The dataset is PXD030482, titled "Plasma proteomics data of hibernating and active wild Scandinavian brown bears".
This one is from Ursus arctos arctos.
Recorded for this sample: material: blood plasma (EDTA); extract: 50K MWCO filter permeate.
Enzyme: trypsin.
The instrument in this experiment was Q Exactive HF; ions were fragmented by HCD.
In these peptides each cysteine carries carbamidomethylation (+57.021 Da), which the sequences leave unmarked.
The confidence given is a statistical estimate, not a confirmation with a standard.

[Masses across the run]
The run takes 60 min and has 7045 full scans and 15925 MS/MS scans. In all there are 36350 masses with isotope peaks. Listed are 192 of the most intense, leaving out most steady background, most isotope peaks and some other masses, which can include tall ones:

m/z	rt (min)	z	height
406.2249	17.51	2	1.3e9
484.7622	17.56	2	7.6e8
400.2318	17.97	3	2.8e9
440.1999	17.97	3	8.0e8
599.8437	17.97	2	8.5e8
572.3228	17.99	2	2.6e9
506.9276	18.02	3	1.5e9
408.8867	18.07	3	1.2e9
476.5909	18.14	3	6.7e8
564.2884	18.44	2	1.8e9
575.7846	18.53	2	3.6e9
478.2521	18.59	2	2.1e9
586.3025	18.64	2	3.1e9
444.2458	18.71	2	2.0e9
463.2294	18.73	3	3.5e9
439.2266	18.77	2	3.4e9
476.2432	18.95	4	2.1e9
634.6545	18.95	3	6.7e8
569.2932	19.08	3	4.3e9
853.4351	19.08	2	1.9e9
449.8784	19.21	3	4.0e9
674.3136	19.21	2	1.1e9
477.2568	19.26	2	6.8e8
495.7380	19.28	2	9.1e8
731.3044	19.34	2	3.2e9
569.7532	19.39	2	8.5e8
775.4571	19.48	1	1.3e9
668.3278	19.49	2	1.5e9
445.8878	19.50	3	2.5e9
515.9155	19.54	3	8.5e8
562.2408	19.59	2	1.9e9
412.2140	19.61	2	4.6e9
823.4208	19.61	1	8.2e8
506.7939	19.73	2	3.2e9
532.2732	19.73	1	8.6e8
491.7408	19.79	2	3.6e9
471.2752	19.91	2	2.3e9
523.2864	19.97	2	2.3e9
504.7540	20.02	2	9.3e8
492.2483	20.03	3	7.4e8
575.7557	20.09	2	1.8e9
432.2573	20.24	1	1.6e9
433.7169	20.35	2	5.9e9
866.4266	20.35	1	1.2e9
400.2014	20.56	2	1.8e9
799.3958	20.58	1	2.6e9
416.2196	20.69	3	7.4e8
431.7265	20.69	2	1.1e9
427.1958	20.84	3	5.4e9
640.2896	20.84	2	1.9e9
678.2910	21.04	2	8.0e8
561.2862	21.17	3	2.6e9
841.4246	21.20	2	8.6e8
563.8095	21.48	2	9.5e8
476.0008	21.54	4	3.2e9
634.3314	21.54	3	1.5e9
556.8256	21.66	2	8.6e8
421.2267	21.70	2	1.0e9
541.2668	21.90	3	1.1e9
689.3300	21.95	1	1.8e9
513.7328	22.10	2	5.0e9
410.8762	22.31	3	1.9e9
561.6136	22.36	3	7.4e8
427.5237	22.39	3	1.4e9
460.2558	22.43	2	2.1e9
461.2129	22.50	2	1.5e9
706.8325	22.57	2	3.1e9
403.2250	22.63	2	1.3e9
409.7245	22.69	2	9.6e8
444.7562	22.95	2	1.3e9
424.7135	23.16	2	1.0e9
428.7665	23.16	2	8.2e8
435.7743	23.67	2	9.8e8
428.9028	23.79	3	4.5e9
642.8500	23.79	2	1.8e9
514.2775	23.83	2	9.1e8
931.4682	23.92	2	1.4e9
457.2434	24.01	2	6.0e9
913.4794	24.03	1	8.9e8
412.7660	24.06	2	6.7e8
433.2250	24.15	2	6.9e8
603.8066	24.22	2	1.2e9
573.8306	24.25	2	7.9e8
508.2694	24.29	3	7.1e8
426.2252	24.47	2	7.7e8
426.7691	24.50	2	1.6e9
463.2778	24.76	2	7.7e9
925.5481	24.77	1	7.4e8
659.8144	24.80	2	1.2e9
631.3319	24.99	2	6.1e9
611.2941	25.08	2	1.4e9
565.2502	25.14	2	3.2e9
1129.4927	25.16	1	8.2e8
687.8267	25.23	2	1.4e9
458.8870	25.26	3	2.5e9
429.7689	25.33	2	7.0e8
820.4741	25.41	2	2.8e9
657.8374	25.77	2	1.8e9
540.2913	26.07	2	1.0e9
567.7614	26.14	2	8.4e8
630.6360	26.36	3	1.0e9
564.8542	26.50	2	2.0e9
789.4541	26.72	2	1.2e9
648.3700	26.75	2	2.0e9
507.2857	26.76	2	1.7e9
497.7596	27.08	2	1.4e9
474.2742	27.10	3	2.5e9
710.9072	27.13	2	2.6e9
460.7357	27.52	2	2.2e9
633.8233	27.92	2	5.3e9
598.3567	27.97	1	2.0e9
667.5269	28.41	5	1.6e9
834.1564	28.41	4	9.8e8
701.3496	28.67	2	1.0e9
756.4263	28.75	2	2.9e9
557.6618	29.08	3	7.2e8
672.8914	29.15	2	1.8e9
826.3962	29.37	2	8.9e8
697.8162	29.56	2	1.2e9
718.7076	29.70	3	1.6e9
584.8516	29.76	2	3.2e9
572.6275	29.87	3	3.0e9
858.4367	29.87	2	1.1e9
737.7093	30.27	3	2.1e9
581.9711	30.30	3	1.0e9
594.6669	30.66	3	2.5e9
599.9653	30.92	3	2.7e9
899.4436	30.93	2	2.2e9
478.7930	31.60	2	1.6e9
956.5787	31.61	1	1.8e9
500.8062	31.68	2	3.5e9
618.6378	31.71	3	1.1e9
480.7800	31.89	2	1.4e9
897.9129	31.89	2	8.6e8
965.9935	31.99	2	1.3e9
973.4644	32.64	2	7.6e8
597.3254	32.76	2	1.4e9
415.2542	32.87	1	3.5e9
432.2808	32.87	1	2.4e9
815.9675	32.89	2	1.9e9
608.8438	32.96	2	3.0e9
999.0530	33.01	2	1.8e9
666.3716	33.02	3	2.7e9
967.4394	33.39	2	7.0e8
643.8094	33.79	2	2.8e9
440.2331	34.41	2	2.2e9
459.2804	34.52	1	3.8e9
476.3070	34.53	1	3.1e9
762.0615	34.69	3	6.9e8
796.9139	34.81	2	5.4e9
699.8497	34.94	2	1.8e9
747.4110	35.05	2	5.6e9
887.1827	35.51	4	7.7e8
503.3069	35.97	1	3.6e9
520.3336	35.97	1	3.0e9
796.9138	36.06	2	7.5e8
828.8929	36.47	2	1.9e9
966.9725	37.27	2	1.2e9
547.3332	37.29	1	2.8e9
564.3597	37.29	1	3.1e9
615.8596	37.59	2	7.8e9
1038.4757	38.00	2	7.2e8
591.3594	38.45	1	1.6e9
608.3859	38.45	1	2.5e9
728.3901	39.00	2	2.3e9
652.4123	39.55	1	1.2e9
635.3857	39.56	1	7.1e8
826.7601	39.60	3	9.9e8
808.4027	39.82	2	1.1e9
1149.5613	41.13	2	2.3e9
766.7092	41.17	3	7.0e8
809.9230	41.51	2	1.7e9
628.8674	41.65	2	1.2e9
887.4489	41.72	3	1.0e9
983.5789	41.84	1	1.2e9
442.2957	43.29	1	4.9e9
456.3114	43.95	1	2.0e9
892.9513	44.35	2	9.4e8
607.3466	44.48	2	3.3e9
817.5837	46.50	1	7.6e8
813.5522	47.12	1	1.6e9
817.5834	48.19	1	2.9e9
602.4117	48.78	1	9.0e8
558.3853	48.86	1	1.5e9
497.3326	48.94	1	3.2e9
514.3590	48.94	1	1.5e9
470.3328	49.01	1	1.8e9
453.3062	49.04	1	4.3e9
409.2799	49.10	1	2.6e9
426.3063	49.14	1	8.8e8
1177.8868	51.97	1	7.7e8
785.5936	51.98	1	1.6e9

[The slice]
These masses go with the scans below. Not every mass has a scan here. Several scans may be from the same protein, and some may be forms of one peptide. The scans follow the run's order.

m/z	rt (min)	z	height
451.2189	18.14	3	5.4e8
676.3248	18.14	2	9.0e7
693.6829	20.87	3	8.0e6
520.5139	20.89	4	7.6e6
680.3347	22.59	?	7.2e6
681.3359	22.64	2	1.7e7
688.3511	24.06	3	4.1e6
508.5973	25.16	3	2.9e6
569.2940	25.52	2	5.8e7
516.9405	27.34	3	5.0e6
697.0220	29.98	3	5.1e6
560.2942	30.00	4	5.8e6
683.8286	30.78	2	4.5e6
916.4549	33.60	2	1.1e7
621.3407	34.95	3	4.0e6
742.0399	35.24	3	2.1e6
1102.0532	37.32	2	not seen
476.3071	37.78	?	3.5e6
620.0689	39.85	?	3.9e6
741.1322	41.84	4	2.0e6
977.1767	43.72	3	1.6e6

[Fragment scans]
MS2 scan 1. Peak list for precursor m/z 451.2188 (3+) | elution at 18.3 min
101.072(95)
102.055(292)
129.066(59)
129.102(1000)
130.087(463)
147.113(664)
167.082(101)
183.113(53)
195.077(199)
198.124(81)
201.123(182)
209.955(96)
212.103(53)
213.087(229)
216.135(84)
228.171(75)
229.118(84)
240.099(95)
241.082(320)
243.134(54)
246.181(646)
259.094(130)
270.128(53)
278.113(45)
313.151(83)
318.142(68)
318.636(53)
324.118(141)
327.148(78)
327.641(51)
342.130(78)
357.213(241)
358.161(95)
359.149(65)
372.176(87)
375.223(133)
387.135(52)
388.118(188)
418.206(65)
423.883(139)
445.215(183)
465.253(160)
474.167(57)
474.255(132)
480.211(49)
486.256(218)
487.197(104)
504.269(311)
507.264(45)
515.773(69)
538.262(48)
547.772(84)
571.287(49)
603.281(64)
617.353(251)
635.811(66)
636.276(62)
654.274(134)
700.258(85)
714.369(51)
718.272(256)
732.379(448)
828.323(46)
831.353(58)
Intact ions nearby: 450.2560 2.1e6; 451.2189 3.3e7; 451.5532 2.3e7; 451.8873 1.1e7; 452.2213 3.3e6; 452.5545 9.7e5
Annotation: 147.113 (y1 +K); 246.181 (y2 +V); 375.223 (y3 +E); 504.269 (y4 +E); 617.353 (y5 +L); 732.379 (y6 +D); 474.255 (y8^2 +SK); 547.772 (y9^2 +M[Oxidation]); 129.102 (y1-H2O); 130.087 (y1-NH3); 228.171 (y2-H2O); 357.213 (y3-H2O); 486.256 (y4-H2O); 714.369 (y6-H2O); 465.253 (y8-H2O^2); 515.773 (y9-CH4SO^2); 240.099 (b2-H2O); 241.082 (b2-NH3); 387.135 (b3-H2O); 388.118 (b3-NH3); 474.167 (b4-H2O); 718.272 (b6-NH3); 359.149 (b6-H2O^2); 831.353 (b7-NH3); 480.211 (b8-H2O^2); 101.072 (a1); 445.215 (p-H2O^3); 198.124 (int(SK-H2O)); 201.123 (int(DL-CO)); 216.135 (int(SK)); 229.118 (int(DL)); 243.134 (int(LE)); 259.094 (int(EE)); 358.161 (int(DLE)); 372.176 (int(LEE)); 102.055 (Imm-E)
Matches:
  QEM[Oxidation]SKDLEEVK (confidence 99%)
Protein: Apolipoprotein A-I (APOA1, A0A452S0P0, Ursus americanus)

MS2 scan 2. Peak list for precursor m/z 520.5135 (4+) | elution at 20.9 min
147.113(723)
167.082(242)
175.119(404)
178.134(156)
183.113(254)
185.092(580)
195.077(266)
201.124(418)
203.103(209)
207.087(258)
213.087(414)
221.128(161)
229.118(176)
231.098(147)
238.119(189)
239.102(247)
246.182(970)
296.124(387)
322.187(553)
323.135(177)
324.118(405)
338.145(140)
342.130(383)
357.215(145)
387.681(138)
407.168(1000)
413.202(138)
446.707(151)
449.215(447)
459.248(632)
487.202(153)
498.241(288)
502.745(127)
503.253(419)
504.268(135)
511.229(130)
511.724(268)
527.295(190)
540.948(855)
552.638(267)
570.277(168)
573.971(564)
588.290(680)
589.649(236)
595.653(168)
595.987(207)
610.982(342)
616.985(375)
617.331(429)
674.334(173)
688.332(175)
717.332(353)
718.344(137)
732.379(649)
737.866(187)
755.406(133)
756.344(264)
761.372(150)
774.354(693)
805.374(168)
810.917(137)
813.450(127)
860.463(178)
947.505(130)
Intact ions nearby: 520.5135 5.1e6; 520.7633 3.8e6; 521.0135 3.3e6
Relative to scan 1, this peptide measures about 727.39 Da heavier. Recurring here: that scan's y1, y2, y4 and y6.
Annotation: 147.113 (y1 +K); 246.182 (y2 +V); 504.268 (y4 +EE); 732.379 (y6 +DL); 947.505 (y8 +SK); 503.253 (y12^3); 810.917 (y13^2 +L); 540.948 (y13^3); 573.971 (y14^3 +V); 616.985 (y15^3 +E); 231.098 (b2 +ET); 674.334 (b11^2); 357.215 (y3-H2O); 213.087 (b2-H2O); 342.130 (b3-H2O); 203.103 (a2); 487.202 (int(DLEE)); 527.295 (int(LRQE))
Matches:
  ETEVLRQEM[Oxidation]SKDLEEVK (confidence 99%)
Protein: Apolipoprotein A-I (APOA1, A0A452S0P0, Ursus americanus)

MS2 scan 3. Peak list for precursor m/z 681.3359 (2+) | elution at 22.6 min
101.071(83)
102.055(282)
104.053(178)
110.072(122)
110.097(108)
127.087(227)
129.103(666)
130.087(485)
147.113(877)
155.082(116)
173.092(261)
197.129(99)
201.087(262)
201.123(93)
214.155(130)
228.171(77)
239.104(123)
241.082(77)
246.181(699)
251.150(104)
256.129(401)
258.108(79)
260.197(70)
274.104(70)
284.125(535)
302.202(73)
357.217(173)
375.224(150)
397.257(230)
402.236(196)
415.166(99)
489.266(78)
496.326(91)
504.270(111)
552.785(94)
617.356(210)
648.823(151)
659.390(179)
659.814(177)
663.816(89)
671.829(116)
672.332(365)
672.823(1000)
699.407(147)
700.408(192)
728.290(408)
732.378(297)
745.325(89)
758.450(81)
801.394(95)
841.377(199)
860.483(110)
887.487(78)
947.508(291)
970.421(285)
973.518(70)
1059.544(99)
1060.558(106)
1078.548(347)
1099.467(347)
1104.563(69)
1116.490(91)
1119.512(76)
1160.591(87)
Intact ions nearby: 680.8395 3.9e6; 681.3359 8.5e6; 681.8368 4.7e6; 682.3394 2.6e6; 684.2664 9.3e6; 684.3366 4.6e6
Relative to scan 1, this peptide measures about 10.02 Da heavier. Shared peaks include that scan's y1, y2, y3, y4, y5 and y6.
Annotation: 147.113 (y1 +K); 246.181 (y2 +V); 375.224 (y3 +E); 504.270 (y4 +E); 617.356 (y5 +L); 732.378 (y6 +D); 860.483 (y7 +K); 947.508 (y8 +S); 1078.548 (y9 +M); 155.082 (b1 +[Delta:H(2)C(2)]-Q); 284.125 (b2 +E); 415.166 (b3 +M); 745.325 (b6 +SKD); 1116.490 (b9 +LEE); 129.103 (y1-H2O); 130.087 (y1-NH3); 228.171 (y2-H2O); 357.217 (y3-H2O); 728.290 (b6-NH3); 841.377 (b7-NH3); 970.421 (b8-NH3); 1099.467 (b9-NH3); 127.087 (a1); 256.129 (a2); 672.332 (p-H2O^2); 672.823 (p-NH3^2); 101.071 (Imm-Q); 102.055 (Imm-E); 104.053 (Imm-M)
Matches:
  [Delta:H(2)C(2)]-QEMSKDLEEVK (confidence 80%)
  something else (confidence 20%)
Protein: Apolipoprotein A-I (APOA1, A0A452S0P0, Ursus americanus), if the peptide is right

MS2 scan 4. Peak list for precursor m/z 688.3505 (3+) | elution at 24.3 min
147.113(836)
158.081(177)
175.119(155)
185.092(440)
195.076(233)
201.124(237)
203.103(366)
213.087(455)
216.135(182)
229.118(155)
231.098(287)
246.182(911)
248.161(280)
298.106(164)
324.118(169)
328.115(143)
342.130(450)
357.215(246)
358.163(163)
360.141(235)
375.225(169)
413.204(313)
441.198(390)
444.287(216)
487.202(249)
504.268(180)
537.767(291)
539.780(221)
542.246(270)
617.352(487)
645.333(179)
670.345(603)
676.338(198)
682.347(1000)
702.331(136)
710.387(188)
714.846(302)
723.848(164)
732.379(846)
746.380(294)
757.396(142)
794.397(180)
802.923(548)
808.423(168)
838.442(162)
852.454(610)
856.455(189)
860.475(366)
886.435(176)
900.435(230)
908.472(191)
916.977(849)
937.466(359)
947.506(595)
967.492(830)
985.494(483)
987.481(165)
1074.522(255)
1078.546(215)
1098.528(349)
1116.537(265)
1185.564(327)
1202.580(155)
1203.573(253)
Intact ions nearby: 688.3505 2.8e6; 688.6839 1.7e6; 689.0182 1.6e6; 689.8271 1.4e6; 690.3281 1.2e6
Relative to scan 2, the neutral mass is about 16.00 Da lighter. Shared peaks include that scan's b2, y1, y2, y4, y6 and y8. Shifted by that mass, divided by the ion's charge: that scan's y13^2 to 802.923.
Annotation: 147.113 (y1 +K); 246.182 (y2 +V); 375.225 (y3 +E); 504.268 (y4 +E); 617.352 (y5 +L); 732.379 (y6 +D); 860.475 (y7 +K); 947.506 (y8 +S); 1078.546 (y9 +M); 539.780 (y9^2); 746.380 (y12^2 +RQE); 802.923 (y13^2 +L); 852.454 (y14^2 +V); 916.977 (y15^2 +E); 967.492 (y16^2 +T); 645.333 (y16^3); 231.098 (b2 +ET); 360.141 (b3 +E); 856.455 (b7); 985.494 (b8 +E); 1116.537 (b9 +M); 1203.573 (b10 +S); 723.848 (b12^2 +KD); 357.215 (y3-H2O); 908.472 (y15-NH3^2); 213.087 (b2-H2O); 342.130 (b3-H2O); 441.198 (b4-H2O); 710.387 (b6-H2O); 838.442 (b7-H2O); 1098.528 (b9-H2O); 1185.564 (b10-H2O); 714.846 (b12-H2O^2); 900.435 (b15-H2O^2); 203.103 (a2); 682.347 (p-H2O^3); 201.124 (int(EV-CO)); 216.135 (int(SK)); 229.118 (int(EV)); 358.163 (int(DLE)); 487.202 (int(DLEE))
Matches:
  ETEVLRQEMSKDLEEVK (confidence 99%)
Protein: Apolipoprotein A-I (APOA1, A0A452S0P0, Ursus americanus)

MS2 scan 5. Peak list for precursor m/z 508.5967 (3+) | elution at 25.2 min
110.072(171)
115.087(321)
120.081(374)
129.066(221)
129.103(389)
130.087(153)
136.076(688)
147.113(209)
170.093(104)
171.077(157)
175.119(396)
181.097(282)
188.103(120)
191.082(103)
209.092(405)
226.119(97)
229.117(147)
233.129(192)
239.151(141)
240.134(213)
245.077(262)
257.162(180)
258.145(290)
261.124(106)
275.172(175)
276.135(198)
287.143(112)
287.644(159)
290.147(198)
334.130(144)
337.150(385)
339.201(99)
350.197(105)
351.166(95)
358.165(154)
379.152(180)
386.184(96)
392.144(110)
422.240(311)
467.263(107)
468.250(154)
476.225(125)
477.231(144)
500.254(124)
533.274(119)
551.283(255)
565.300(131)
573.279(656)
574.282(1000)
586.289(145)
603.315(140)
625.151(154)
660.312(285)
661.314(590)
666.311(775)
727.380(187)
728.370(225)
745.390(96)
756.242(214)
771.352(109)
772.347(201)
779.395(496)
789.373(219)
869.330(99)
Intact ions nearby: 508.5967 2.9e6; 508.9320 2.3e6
Annotation: 147.113 (y1 +K); 275.172 (y2 +Q); 422.240 (y3 +F); 551.283 (y4 +E); 666.311 (y5 +D); 779.395 (y6 +L); 257.162 (b2 +QK); 745.390 (b6); 129.103 (y1-H2O); 130.087 (y1-NH3); 258.145 (y2-NH3); 533.274 (y4-H2O); 239.151 (b2-H2O); 240.134 (b2-NH3); 339.201 (b3-NH3); 467.263 (b4-H2O); 468.250 (b4-NH3); 565.300 (b5-NH3); 727.380 (b6-H2O); 728.370 (b6-NH3); 392.144 (int(DEF)); 120.081 (Imm-F); 136.076 (Imm-Y)
Matches:
  QKVQ[Deamidated]PYLDEFQK (confidence 95%)
Protein: Apolipoprotein A-I (APOA1, A0A452S0P0, Ursus americanus)

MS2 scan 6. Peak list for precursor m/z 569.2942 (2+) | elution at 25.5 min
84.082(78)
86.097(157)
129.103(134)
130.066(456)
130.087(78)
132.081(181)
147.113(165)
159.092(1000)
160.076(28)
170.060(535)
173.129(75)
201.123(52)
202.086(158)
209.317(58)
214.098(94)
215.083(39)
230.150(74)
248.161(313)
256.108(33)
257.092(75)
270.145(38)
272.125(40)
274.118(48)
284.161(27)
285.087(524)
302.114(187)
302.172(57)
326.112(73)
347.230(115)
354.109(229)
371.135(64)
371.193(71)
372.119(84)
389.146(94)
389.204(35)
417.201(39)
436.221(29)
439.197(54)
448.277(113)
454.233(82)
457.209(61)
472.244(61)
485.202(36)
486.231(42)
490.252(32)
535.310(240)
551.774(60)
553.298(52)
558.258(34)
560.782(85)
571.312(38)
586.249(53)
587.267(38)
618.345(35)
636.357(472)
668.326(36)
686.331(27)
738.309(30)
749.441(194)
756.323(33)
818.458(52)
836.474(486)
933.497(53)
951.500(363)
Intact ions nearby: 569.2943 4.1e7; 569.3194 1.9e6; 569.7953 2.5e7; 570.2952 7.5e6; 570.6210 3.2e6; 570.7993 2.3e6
Annotation: 147.113 (y1 +K); 248.161 (y2 +T); 347.230 (y3 +V); 448.277 (y4 +T); 535.310 (y5 +S); 636.357 (y6 +T); 749.441 (y7 +L); 836.474 (y8 +S); 951.500 (y9 +D); 302.114 (b2 +WD); 389.146 (b3 +S); 129.103 (y1-H2O); 130.087 (y1-NH3); 230.150 (y2-H2O); 618.345 (y6-H2O); 818.458 (y8-H2O); 933.497 (y9-H2O); 371.135 (b3-H2O); 274.118 (a2); 560.782 (p-NH3^2); 173.129 (int(SL-CO)); 201.123 (int(SL)); 284.161 (int(SLT-H2O)); 302.172 (int(SLT)); 389.204 (int(SLTS)); 417.201 (int(DSLT)); 84.082 (Imm-K-NH3); 86.097 (Imm-L/I); 159.092 (Imm-W)
Matches:
  WDSLTSTVTK (confidence 99%)
Protein: Apolipoprotein A-I (APOA1, A0A452S0P0, Ursus americanus)

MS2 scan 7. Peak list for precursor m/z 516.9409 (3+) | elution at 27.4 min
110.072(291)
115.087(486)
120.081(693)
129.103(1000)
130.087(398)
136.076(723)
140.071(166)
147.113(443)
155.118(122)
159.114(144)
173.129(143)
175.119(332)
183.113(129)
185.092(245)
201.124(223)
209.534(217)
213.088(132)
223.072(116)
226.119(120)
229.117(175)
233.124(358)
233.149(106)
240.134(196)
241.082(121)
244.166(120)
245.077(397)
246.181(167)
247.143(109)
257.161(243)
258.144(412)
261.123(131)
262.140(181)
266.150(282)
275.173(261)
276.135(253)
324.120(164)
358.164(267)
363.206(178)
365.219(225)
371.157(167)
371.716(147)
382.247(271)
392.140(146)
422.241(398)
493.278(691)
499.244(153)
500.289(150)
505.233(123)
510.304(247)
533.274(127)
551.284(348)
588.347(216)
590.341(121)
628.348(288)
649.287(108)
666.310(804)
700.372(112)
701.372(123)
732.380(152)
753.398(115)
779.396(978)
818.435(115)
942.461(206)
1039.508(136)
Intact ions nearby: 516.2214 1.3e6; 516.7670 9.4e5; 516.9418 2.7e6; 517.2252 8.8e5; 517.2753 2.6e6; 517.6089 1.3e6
Annotation: 147.113 (y1 +K); 275.173 (y2 +Q); 422.241 (y3 +F); 551.284 (y4 +E); 666.310 (y5 +D); 779.396 (y6 +L); 942.461 (y7 +Y); 1039.508 (y8 +P); 382.247 (b3 +[Delta:H(2)C(2)]-QKV); 510.304 (b4 +Q); 129.103 (y1-H2O); 130.087 (y1-NH3); 257.161 (y2-H2O); 258.144 (y2-NH3); 533.274 (y4-H2O); 649.287 (y5-NH3); 266.150 (b2-NH3); 365.219 (b3-NH3); 183.113 (b3-NH3^2); 493.278 (b4-NH3); 247.143 (b4-NH3^2); 753.398 (b6-NH3); 201.124 (int(LD-CO)); 226.119 (int(QP)); 229.117 (int(LD)); 245.077 (int(DE)); 261.123 (int(PY)); 276.135 (int(FQ)); 358.164 (int(LDE)); 505.233 (int(LDEF)); 120.081 (Imm-F); 136.076 (Imm-Y)
Matches:
  [Delta:H(2)C(2)]-QKVQPYLDEFQK (confidence 35%)
  something else (confidence 65%)
Protein: Apolipoprotein A-I (APOA1, A0A452S0P0, Ursus americanus), if the peptide is right

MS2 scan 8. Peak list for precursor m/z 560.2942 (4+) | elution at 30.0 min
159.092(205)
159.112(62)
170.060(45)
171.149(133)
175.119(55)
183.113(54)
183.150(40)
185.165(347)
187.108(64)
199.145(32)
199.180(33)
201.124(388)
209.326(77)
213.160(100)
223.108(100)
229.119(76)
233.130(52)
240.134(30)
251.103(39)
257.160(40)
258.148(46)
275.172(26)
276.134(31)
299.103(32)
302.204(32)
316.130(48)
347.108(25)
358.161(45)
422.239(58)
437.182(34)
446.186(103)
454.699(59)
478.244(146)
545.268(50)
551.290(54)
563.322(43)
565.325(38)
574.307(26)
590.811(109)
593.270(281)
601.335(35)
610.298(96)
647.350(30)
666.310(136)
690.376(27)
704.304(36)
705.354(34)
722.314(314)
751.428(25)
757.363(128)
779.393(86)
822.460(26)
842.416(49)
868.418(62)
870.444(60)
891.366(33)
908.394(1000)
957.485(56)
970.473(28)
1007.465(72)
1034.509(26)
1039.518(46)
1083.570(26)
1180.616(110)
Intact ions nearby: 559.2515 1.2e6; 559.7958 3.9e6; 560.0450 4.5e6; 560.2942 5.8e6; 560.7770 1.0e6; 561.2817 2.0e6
Annotation: 275.172 (y2 +QK); 422.239 (y3 +F); 666.310 (y5 +DE); 779.393 (y6 +L); 1039.518 (y8 +PY); 229.119 (b2 +DL); 358.161 (b3 +E); 257.160 (y2-H2O); 258.148 (y2-NH3); 1180.616 (b10-NH3); 590.811 (b10-NH3^2); 201.124 (a2)
Matches:
  DLEEVKQKVQPYLDEFQK as its M+2 isotope (confidence 98%)
Protein: Apolipoprotein A-I (APOA1, A0A452S0P0, Ursus americanus)

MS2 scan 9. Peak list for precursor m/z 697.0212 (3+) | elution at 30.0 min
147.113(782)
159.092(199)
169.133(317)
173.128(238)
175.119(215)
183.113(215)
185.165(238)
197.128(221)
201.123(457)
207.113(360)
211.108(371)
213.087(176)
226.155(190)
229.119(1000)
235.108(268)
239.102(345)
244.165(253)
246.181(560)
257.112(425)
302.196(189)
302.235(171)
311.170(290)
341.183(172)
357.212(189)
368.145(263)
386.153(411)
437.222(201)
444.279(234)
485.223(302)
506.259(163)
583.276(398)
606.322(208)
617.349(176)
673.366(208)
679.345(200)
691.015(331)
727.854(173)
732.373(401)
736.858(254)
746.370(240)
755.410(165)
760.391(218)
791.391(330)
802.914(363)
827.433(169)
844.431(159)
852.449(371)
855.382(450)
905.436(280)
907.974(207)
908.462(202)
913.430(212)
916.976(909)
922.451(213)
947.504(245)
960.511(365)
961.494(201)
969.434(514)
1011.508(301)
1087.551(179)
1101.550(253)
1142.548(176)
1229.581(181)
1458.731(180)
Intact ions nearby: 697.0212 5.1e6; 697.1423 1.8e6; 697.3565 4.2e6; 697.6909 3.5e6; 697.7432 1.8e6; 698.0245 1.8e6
Against scan 4, the neutral mass is about 26.01 Da heavier. Shared peaks include that scan's y2, y5, y6, y8, y12^2, y13^2, y14^2 and y15^2. Shifted by that mass: scan 4's b2 to 257.112, b3 to 386.153, b8 to 1011.508, b9 to 1142.548, b10 to 1229.581.
Annotation: 147.113 (y1 +K); 246.181 (y2 +V); 617.349 (y5 +LEE); 732.373 (y6 +D); 947.504 (y8 +SK); 746.370 (y12^2); 802.914 (y13^2 +L); 852.449 (y14^2 +V); 916.976 (y15^2 +E); 257.112 (b2 +[Delta:H(2)C(2)]-ET); 386.153 (b3 +E); 485.223 (b4 +V); 1011.508 (b8); 506.259 (b8^2); 1142.548 (b9 +M); 1229.581 (b10 +S); 679.345 (b11^2 +K); 736.858 (b12^2 +D); 922.451 (b15^2 +LEE); 357.212 (y3-H2O); 907.974 (y15-H2O^2); 908.462 (y15-NH3^2); 239.102 (b2-H2O); 368.145 (b3-H2O); 727.854 (b12-H2O^2); 913.430 (b15-H2O^2); 229.119 (a2); 691.015 (p-H2O^3)
Matches:
  [Delta:H(2)C(2)]-ETEVLRQEMSKDLEEVK (confidence 85%)
  something else (confidence 15%)
Protein: Apolipoprotein A-I (APOA1, A0A452S0P0, Ursus americanus)

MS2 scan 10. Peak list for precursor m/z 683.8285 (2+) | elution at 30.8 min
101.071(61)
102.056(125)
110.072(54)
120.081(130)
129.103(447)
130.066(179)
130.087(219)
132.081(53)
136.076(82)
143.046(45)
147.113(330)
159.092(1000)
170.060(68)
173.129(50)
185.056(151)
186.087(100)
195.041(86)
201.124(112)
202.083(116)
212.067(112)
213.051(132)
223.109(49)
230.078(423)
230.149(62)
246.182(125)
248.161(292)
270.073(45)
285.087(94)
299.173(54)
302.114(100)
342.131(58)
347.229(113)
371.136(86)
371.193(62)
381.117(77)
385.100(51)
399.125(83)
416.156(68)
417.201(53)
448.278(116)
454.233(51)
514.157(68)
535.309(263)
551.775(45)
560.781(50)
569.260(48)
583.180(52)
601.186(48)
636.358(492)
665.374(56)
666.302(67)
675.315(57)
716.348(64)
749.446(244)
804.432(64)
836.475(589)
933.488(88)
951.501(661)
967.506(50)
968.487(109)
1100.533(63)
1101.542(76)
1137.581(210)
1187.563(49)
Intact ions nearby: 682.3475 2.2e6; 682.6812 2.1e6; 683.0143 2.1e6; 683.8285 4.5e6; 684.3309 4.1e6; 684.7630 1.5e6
Relative to scan 6, the neutral mass is about 229.07 Da heavier. The peaks in common include scan 6's y2, y3, y4, y5, y6, y7, y8 and y9.
Annotation: 147.113 (y1 +K); 248.161 (y2 +T); 347.229 (y3 +V); 448.278 (y4 +T); 535.309 (y5 +S); 636.358 (y6 +T); 749.446 (y7 +L); 836.475 (y8 +S); 951.501 (y9 +D); 1137.581 (y10 +W); 230.078 (b2 +DN); 416.156 (b3 +W); 129.103 (y1-H2O); 130.087 (y1-NH3); 230.149 (y2-H2O); 933.488 (y9-H2O); 560.781 (y10-NH3^2); 212.067 (b2-H2O); 213.051 (b2-NH3); 514.157 (b4-NH3); 601.186 (b5-NH3); 202.083 (a2); 675.315 (p-NH3^2); 173.129 (int(SL-CO)); 201.124 (int(SL)); 302.114 (int(WD)); 417.201 (int(DSLT)); 159.092 (Imm-W)
Matches:
  DNWDSLTSTVTK (confidence 99%)
Protein: Apolipoprotein A-I (APOA1, A0A452S0P0, Ursus americanus)

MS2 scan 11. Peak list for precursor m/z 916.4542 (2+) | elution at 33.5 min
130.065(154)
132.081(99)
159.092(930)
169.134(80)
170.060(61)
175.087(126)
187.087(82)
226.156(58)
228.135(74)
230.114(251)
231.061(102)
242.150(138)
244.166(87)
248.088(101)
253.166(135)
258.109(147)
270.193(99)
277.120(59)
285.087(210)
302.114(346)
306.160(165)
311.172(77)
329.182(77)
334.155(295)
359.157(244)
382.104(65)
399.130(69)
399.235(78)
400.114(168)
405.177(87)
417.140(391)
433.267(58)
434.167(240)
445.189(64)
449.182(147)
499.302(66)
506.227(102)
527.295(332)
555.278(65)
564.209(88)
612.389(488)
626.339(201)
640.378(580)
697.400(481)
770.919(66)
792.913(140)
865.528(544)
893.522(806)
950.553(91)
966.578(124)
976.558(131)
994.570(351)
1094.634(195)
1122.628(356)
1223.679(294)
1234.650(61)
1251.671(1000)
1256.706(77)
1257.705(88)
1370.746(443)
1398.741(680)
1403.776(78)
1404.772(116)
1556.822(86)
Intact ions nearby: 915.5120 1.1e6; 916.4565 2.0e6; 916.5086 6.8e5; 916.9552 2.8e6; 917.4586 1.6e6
Annotation: 248.088 (y2 +DN); 434.167 (y3 +W); 270.193 (b2 +LR); 399.235 (b3 +E); 527.295 (b4 +Q); 640.378 (b5 +I); 697.400 (b6 +G); 893.522 (b8 +PV); 994.570 (b9 +T); 1122.628 (b10 +Q); 1251.671 (b11 +E); 626.339 (b11^2); 1398.741 (b12 +F); 792.913 (b13^2 +W); 231.061 (y2-NH3); 417.140 (y3-NH3); 564.209 (y4-NH3); 253.166 (b2-NH3); 976.558 (b9-H2O); 1234.650 (b11-NH3); 499.302 (a4); 865.528 (a8); 966.578 (a9); 1094.634 (a10); 1223.679 (a11); 1370.746 (a12); 230.114 (int(TQ)); 242.150 (int(QI)); 258.109 (int(EQ)); 277.120 (int(EF)); 302.114 (int(WD)); 306.160 (int(FW-CO)); 311.172 (int(VTQ-H2O)); 329.182 (int(VTQ)); 334.155 (int(FW)); 359.157 (int(TQE)); 405.177 (int(QEF)); 449.182 (int(FWD)); 506.227 (int(TQEF)); 555.278 (int(PVTQE)); 159.092 (Imm-W)
Matches:
  LREQIGPVTQEFWDN (confidence 99%)
Protein: Apolipoprotein A-I (APOA1, A0A452S0P0, Ursus americanus)

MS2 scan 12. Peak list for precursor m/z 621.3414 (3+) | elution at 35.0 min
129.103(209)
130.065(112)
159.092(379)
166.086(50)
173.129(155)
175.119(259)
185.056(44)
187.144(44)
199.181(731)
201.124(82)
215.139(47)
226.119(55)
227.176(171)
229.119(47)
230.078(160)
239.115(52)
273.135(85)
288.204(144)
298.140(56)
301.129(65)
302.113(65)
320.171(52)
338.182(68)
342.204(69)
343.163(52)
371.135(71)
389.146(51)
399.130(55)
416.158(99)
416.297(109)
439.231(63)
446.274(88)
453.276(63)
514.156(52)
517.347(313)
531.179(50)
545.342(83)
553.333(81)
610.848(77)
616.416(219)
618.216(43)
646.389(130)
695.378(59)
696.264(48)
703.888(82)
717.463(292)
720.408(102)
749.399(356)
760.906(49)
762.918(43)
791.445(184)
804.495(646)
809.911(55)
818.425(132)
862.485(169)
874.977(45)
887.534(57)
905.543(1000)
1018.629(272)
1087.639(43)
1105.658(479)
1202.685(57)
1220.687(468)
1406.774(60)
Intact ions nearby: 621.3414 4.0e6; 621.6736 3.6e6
Annotation: 175.119 (y1 +R); 288.204 (y2 +L); 416.297 (y3 +K); 517.347 (y4 +T); 616.416 (y5 +V); 717.463 (y6 +T); 804.495 (y7 +S); 905.543 (y8 +T); 453.276 (y8^2); 1018.629 (y9 +L); 1105.658 (y10 +S); 553.333 (y10^2); 1220.687 (y11 +D); 610.848 (y11^2); 1406.774 (y12 +W); 703.888 (y12^2); 760.906 (y13^2 +N); 818.425 (y14^2 +D); 227.176 (b2 +LL); 342.204 (b3 +D); 887.534 (y8-H2O); 1202.685 (y11-H2O); 695.378 (y12-NH3^2); 809.911 (y14-NH3^2); 199.181 (a2); 173.129 (int(SL-CO)); 187.144 (int(LT-CO)); 201.124 (int(SL)); 215.139 (int(LT)); 229.119 (int(LD)); 230.078 (int(DN)); 273.135 (int(NW-CO)); 301.129 (int(NW)); 302.113 (int(WD)); 343.163 (int(LDN)); 371.135 (int(WDS-H2O)); 389.146 (int(WDS)); 416.158 (int(DNW)); 159.092 (Imm-W)
Matches:
  LLDNWDSLTSTVTKLR (confidence 99%)
Protein: Apolipoprotein A-I (APOA1, A0A452S0P0, Ursus americanus)

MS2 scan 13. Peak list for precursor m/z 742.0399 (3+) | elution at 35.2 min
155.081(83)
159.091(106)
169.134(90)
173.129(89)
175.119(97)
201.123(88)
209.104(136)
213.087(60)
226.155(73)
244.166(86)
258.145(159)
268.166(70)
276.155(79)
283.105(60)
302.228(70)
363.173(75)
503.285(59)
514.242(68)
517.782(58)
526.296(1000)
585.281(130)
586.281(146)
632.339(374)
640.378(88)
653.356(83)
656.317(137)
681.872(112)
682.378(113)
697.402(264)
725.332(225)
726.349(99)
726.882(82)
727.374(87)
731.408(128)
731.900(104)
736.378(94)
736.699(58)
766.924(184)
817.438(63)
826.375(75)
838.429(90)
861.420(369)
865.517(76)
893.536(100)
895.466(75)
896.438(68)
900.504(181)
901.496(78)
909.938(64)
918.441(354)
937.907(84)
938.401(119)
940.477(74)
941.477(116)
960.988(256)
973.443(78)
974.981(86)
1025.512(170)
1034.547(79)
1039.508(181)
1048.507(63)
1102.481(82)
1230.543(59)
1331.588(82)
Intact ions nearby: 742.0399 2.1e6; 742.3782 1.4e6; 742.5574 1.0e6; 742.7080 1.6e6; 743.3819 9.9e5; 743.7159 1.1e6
Compared with scan 11, the neutral mass is about 392.20 Da heavier. Recurring here: that scan's b5, b6 and b8. Moved by the same mass: that scan's y3 to 826.375 (y6 here).
Annotation: 276.155 (y2 +EK); 503.285 (y4 +NL); 826.375 (y6 +WD[Cation:Na]); 973.443 (y7 +F); 1102.481 (y8 +E); 1230.543 (y9 +Q); 1331.588 (y10 +T); 640.378 (b5); 697.402 (b6 +G); 893.536 (b8 +PV); 861.420 (b14^2); 918.441 (b15^2 +N); 974.981 (b16^2 +L); 1039.508 (b17^2 +E); 258.145 (y2-H2O); 909.938 (b15-NH3^2); 268.166 (int(IGP)); 159.091 (Imm-W)
Matches:
  LREQIGPVTQEFWDNLEK + a sodium ion in place of a proton (+21.982 Da) (site open) (confidence 90%)
Protein: Apolipoprotein A-I (APOA1, A0A452S0P0, Ursus americanus)

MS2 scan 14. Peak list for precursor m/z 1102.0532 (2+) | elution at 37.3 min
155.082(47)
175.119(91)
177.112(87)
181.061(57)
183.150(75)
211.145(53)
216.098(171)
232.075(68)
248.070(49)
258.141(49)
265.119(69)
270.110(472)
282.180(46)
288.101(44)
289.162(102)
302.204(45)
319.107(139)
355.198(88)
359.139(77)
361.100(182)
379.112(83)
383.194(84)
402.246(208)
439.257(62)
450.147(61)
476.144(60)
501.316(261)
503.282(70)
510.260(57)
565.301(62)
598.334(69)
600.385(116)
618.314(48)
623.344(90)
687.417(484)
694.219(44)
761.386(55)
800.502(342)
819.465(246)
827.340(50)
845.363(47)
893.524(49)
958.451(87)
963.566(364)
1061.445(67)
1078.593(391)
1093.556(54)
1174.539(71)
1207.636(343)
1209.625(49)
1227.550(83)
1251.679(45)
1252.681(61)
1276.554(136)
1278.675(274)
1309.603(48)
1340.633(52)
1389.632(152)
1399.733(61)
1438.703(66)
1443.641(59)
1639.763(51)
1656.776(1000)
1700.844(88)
Annotation: 503.282 (y4); 618.314 (y5 +D); 893.524 (b8); 1399.733 (b12); 1700.844 (b14 +WD); 1093.556 (p-NH3^2)
Matches:
  LREQIGPVTQ[Deamidated]EFWDNLEK (confidence 45%)
  LREQ[Deamidated]IGPVTQEFWDNLEK (confidence 10%)
  something else (confidence 45%)
Protein: Apolipoprotein A-I (APOA1, A0A452S0P0, Ursus americanus), if the peptide is right

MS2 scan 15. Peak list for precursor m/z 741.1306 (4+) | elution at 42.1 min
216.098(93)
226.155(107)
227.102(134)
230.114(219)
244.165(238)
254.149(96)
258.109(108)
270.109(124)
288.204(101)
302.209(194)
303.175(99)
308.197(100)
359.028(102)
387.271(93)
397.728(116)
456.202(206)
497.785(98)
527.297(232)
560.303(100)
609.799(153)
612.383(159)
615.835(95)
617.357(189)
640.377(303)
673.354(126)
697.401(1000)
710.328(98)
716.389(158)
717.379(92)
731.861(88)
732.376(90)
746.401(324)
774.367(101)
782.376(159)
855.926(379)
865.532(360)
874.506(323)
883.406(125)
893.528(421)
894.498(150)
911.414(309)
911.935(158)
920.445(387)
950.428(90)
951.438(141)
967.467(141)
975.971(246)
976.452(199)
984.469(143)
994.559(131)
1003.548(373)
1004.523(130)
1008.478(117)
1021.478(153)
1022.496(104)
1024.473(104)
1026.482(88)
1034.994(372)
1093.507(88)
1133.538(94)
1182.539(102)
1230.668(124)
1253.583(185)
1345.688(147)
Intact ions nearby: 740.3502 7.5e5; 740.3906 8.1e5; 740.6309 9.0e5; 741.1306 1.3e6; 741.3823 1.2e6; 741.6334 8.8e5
Relative to scan 11, this peptide measures about 1129.60 Da heavier. Recurring here: scan 11's b4, b5, b6, b8 and b9.
Annotation: 288.204 (y2 +LR); 387.271 (y3 +V); 617.357 (y5 +TE); 746.401 (y6 +E); 874.506 (y7 +K); 1003.548 (y8 +E); 1230.668 (y10 +NL); 615.835 (y10^2); 1345.688 (y11 +D); 673.354 (y11^2); 782.376 (y12^2 +W[Dioxidation]); 855.926 (y13^2 +F); 920.445 (y14^2 +E); 984.469 (y15^2 +Q); 1034.994 (y16^2 +T); 527.297 (b4); 640.377 (b5 +I); 697.401 (b6 +G); 397.728 (b7^2 +P); 893.528 (b8 +V); 994.559 (b9 +T); 497.785 (b9^2); 911.935 (y14-NH3^2); 975.971 (y15-NH3^2); 1026.482 (y16-NH3^2); 612.383 (a5); 230.114 (int(TQ)); 254.149 (int(GPV)); 258.109 (int(EQ))
Matches:
  LREQIGPVTQEFW[Dioxidation]DNLEKETEVLR (confidence 90%)
Protein: Apolipoprotein A-I (APOA1, A0A452S0P0, Ursus americanus)

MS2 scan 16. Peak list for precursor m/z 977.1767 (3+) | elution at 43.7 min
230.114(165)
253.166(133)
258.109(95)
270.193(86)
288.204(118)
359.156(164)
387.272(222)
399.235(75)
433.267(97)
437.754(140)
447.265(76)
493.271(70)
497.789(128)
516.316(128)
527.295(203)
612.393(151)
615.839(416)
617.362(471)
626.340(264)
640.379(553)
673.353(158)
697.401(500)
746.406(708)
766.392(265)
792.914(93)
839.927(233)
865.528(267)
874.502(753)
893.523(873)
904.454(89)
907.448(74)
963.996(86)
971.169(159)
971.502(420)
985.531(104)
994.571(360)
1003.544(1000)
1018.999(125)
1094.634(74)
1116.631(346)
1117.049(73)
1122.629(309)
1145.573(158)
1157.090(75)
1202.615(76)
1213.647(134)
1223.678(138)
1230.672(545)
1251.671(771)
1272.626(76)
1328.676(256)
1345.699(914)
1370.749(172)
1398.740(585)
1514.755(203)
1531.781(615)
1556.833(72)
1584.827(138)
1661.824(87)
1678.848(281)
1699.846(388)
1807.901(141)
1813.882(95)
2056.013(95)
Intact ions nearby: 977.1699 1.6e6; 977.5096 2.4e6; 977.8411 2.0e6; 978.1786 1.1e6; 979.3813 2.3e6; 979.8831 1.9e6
Relative to scan 15, the neutral mass is about 31.99 Da lighter. Shared peaks include that scan's y5, y6, y7, y8, y10, y10^2, y11 and y11^2. Moved by the same mass, divided by the ion's charge: that scan's y12^2 to 766.392, y13^2 to 839.927, y14^2 to 904.454, y16^2 to 1018.999.
Annotation: 288.204 (y2 +LR); 387.272 (y3 +V); 516.316 (y4 +E); 617.362 (y5 +T); 746.406 (y6 +E); 874.502 (y7 +K); 437.754 (y7^2); 1003.544 (y8 +E); 1116.631 (y9 +L); 1230.672 (y10 +N); 615.839 (y10^2); 1345.699 (y11 +D); 673.353 (y11^2); 1531.781 (y12 +W); 766.392 (y12^2); 1678.848 (y13 +F); 839.927 (y13^2); 1807.901 (y14 +E); 904.454 (y14^2); 1018.999 (y16^2 +TQ); 1145.573 (y19^2 +GPV); 270.193 (b2 +LR); 399.235 (b3 +E); 527.295 (b4 +Q); 640.379 (b5 +I); 697.401 (b6 +G); 893.523 (b8 +PV); 447.265 (b8^2); 994.571 (b9 +T); 497.789 (b9^2); 1122.629 (b10 +Q); 1251.671 (b11 +E); 626.340 (b11^2); 1398.740 (b12 +F); 1584.827 (b13 +W); 792.914 (b13^2); 1699.846 (b14 +D); 1813.882 (b15 +N); 907.448 (b15^2); 963.996 (b16^2 +L); 2056.013 (b17 +E); 1157.090 (b19^2 +KE); 985.531 (y8-H2O); 493.271 (y8-H2O^2); 1213.647 (y10-NH3); 1328.676 (y11-NH3); 1514.755 (y12-NH3); 1661.824 (y13-NH3); 253.166 (b2-NH3); 865.528 (a8); 1094.634 (a10); 1223.678 (a11); 1370.749 (a12); 1556.833 (a13); 971.169 (p-H2O^3); 971.502 (p-NH3^3); 230.114 (int(TQ)); 258.109 (int(EQ)); 359.156 (int(TQE))
Matches:
  LREQIGPVTQEFWDNLEKETEVLR (confidence 99%)
Protein: Apolipoprotein A-I (APOA1, A0A452S0P0, Ursus americanus)

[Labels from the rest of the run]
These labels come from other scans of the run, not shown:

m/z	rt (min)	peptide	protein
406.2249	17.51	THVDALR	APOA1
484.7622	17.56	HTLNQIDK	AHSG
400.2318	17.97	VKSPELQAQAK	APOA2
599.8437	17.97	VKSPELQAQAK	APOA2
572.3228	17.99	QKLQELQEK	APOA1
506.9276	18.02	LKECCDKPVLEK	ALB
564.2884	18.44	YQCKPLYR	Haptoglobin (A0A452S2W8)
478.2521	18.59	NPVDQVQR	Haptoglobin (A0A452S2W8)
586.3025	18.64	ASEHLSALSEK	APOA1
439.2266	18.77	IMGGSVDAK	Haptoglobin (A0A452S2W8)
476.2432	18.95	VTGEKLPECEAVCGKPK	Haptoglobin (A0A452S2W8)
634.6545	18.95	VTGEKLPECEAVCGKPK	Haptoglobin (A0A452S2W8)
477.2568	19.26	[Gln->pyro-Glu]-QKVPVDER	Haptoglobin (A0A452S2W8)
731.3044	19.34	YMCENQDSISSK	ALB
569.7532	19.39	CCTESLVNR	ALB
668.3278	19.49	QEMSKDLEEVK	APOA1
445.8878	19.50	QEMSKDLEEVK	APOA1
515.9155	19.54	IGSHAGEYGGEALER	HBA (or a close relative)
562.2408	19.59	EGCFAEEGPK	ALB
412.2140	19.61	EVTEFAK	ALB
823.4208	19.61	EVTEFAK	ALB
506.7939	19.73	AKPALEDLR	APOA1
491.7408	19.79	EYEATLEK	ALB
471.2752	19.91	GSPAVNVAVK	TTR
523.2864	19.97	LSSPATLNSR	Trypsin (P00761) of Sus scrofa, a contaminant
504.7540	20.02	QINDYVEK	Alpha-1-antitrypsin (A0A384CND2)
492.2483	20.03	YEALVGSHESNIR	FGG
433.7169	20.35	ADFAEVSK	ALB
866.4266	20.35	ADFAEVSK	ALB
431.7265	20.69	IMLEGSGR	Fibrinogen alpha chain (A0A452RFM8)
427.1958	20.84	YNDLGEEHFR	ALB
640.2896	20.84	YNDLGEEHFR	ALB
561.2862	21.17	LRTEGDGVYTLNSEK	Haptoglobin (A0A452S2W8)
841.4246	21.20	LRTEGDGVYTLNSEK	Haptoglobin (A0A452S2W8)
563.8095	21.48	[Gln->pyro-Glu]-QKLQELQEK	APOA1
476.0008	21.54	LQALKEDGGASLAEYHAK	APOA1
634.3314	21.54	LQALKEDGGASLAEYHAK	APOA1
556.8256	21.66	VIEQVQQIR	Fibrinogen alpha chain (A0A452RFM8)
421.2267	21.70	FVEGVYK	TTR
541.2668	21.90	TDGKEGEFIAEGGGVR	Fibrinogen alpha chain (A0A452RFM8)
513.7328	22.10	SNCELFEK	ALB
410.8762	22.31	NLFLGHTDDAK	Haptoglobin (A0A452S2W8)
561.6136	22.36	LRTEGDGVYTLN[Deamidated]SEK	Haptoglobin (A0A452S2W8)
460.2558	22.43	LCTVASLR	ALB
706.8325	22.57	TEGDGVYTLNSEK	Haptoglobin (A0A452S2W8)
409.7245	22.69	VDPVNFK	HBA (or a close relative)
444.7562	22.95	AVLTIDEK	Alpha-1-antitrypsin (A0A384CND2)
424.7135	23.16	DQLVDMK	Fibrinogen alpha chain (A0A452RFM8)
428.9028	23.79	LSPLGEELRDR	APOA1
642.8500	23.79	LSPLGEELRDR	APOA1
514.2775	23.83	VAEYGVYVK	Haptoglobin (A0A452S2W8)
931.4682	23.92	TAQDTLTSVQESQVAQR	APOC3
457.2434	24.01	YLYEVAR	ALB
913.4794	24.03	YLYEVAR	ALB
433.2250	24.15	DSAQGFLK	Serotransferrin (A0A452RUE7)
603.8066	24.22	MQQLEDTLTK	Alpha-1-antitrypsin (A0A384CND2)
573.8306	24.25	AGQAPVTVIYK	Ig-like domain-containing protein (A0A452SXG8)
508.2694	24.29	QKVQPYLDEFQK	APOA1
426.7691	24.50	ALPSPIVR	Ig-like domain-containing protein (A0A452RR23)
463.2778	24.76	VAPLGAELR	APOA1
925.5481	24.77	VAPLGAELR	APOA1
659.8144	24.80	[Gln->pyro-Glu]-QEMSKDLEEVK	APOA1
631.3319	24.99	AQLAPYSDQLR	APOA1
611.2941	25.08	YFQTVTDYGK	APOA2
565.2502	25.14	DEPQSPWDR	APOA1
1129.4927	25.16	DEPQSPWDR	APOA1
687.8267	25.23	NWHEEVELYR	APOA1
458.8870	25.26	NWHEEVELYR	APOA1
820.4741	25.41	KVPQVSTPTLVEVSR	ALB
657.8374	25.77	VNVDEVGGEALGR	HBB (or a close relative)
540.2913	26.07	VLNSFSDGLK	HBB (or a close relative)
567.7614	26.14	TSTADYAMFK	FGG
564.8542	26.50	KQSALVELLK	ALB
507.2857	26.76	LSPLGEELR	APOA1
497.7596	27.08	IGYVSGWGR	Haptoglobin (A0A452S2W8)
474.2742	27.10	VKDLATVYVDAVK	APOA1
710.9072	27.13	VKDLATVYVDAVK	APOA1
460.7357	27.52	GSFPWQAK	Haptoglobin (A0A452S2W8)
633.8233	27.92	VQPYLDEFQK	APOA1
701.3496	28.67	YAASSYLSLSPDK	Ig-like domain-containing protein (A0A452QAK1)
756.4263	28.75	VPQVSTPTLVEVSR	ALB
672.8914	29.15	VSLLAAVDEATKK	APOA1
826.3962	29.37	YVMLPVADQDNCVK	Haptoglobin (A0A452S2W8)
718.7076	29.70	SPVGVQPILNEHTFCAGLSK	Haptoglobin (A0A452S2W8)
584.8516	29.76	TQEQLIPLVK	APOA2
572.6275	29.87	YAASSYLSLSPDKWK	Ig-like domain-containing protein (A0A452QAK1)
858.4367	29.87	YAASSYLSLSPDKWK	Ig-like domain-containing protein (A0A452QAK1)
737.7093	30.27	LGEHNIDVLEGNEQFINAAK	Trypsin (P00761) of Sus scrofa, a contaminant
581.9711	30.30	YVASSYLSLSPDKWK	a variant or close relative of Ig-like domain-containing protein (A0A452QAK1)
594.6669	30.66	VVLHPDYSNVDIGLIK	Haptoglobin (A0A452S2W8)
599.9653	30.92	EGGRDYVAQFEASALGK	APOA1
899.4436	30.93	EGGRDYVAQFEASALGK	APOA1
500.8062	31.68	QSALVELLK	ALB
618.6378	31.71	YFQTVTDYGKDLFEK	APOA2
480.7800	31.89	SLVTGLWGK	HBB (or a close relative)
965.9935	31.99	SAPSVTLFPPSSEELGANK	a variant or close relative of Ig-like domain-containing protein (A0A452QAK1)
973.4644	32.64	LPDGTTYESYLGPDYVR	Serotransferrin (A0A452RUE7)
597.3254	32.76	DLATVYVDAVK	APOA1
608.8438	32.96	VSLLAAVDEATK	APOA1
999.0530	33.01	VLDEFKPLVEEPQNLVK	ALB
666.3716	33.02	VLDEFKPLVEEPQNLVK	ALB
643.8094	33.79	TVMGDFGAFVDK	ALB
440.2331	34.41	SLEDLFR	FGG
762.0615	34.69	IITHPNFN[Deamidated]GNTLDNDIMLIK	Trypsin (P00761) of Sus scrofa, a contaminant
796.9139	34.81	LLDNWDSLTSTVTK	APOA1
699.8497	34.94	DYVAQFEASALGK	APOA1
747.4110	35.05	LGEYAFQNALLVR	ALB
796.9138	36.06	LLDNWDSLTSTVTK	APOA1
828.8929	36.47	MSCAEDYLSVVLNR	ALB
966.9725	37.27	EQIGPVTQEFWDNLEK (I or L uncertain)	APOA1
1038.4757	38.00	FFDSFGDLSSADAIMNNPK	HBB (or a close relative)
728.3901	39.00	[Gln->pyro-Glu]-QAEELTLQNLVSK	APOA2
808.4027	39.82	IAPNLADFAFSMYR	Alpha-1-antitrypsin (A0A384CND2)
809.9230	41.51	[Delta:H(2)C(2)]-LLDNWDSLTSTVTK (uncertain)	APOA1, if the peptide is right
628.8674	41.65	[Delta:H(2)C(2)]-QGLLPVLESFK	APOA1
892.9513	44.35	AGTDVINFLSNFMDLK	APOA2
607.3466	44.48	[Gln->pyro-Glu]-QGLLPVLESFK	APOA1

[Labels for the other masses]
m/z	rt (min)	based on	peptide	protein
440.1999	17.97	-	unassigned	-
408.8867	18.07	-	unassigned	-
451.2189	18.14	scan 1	QEM[Oxidation]SKDLEEVK	APOA1
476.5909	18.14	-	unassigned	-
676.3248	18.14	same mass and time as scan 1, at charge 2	QEM[Oxidation]SKDLEEVK	APOA1
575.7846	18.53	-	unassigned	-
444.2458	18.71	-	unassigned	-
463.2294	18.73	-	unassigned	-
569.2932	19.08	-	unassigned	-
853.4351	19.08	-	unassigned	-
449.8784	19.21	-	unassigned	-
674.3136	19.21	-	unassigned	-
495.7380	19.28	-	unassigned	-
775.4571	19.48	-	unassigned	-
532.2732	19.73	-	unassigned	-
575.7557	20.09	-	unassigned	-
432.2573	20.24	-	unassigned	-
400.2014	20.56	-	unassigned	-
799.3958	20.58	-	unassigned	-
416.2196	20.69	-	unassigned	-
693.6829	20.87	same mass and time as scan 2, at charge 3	ETEVLRQEM[Oxidation]SKDLEEVK	APOA1
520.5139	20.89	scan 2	ETEVLRQEM[Oxidation]SKDLEEVK	APOA1
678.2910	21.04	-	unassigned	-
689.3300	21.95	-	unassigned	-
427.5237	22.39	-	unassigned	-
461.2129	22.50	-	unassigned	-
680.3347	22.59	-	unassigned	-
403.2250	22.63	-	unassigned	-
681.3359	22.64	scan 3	[Delta:H(2)C(2)]-QEMSKDLEEVK (uncertain)	APOA1, if the peptide is right
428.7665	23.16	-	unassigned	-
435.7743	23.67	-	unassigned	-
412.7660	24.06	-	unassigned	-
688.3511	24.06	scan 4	ETEVLRQEMSKDLEEVK	APOA1
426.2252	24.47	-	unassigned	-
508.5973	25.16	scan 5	QKVQ[Deamidated]PYLDEFQK	APOA1
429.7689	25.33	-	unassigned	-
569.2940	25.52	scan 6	WDSLTSTVTK	APOA1
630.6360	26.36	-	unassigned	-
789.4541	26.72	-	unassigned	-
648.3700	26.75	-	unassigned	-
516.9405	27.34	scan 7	[Delta:H(2)C(2)]-QKVQPYLDEFQK (only a guess)	APOA1, if the peptide is right
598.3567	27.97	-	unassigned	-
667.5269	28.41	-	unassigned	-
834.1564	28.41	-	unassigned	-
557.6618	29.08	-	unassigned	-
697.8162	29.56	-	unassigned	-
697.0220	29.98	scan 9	[Delta:H(2)C(2)]-ETEVLRQEMSKDLEEVK	APOA1
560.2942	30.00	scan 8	DLEEVKQKVQPYLDEFQK as its M+2 isotope	APOA1
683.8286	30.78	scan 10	DNWDSLTSTVTK	APOA1
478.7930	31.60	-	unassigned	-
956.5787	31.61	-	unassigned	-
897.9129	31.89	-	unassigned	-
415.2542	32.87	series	probably an ethoxylated polymer, in a series 44.026 Da apart in neutral mass	-
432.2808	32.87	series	probably an ethoxylated polymer, in a series 44.026 Da apart in neutral mass	-
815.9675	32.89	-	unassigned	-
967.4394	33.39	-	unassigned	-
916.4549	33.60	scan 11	LREQIGPVTQEFWDN	APOA1
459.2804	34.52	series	probably an ethoxylated polymer, in a series 44.026 Da apart in neutral mass	-
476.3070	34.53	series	probably an ethoxylated polymer, in a series 44.026 Da apart in neutral mass	-
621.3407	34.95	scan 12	LLDNWDSLTSTVTKLR	APOA1
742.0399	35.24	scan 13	LREQIGPVTQEFWDNLEK, carrying a sodium ion in place of a proton (+21.982 Da) at an undetermined site	APOA1
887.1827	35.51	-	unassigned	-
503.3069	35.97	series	probably an ethoxylated polymer, in a series 44.026 Da apart in neutral mass	-
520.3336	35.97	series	probably an ethoxylated polymer, in a series 44.026 Da apart in neutral mass	-
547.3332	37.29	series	probably an ethoxylated polymer, in a series 44.026 Da apart in neutral mass	-
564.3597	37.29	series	probably an ethoxylated polymer, in a series 44.026 Da apart in neutral mass	-
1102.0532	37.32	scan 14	LREQIGPVTQ[Deamidated]EFWDNLEK (only a guess)	APOA1, if the peptide is right
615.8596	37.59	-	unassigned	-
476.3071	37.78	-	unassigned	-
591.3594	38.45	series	probably an ethoxylated polymer, in a series 44.026 Da apart in neutral mass	-
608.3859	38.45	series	probably an ethoxylated polymer, in a series 44.026 Da apart in neutral mass	-
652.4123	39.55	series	probably an ethoxylated polymer, in a series 44.026 Da apart in neutral mass	-
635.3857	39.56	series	probably an ethoxylated polymer, in a series 44.026 Da apart in neutral mass	-
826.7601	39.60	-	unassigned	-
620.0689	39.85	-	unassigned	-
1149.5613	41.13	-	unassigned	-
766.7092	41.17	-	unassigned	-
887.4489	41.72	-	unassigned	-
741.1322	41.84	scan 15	LREQIGPVTQEFW[Dioxidation]DNLEKETEVLR	APOA1
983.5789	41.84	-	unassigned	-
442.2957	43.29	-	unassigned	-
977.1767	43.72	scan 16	LREQIGPVTQEFWDNLEKETEVLR	APOA1
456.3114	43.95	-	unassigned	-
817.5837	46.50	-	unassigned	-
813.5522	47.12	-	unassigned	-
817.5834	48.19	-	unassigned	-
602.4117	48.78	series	probably an ethoxylated polymer, in a series 44.026 Da apart in neutral mass	-
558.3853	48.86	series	probably an ethoxylated polymer, in a series 44.026 Da apart in neutral mass	-
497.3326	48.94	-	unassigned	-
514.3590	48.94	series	probably an ethoxylated polymer, in a series 44.026 Da apart in neutral mass	-
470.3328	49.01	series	probably an ethoxylated polymer, in a series 44.026 Da apart in neutral mass	-
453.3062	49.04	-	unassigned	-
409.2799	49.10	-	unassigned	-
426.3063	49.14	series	probably an ethoxylated polymer, in a series 44.026 Da apart in neutral mass	-
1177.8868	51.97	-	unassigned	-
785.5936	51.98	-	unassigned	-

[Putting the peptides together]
- Scans 1, 2, 4, 5, 6, 8, 9, 10, 11, 12, 13, 15 and 16: 10 peptides of Apolipoprotein A-I (APOA1, A0A452S0P0, Ursus americanus). These scans cover residues 69-129 of its 266 residues. Scans 3, 7 and 14 may belong here too.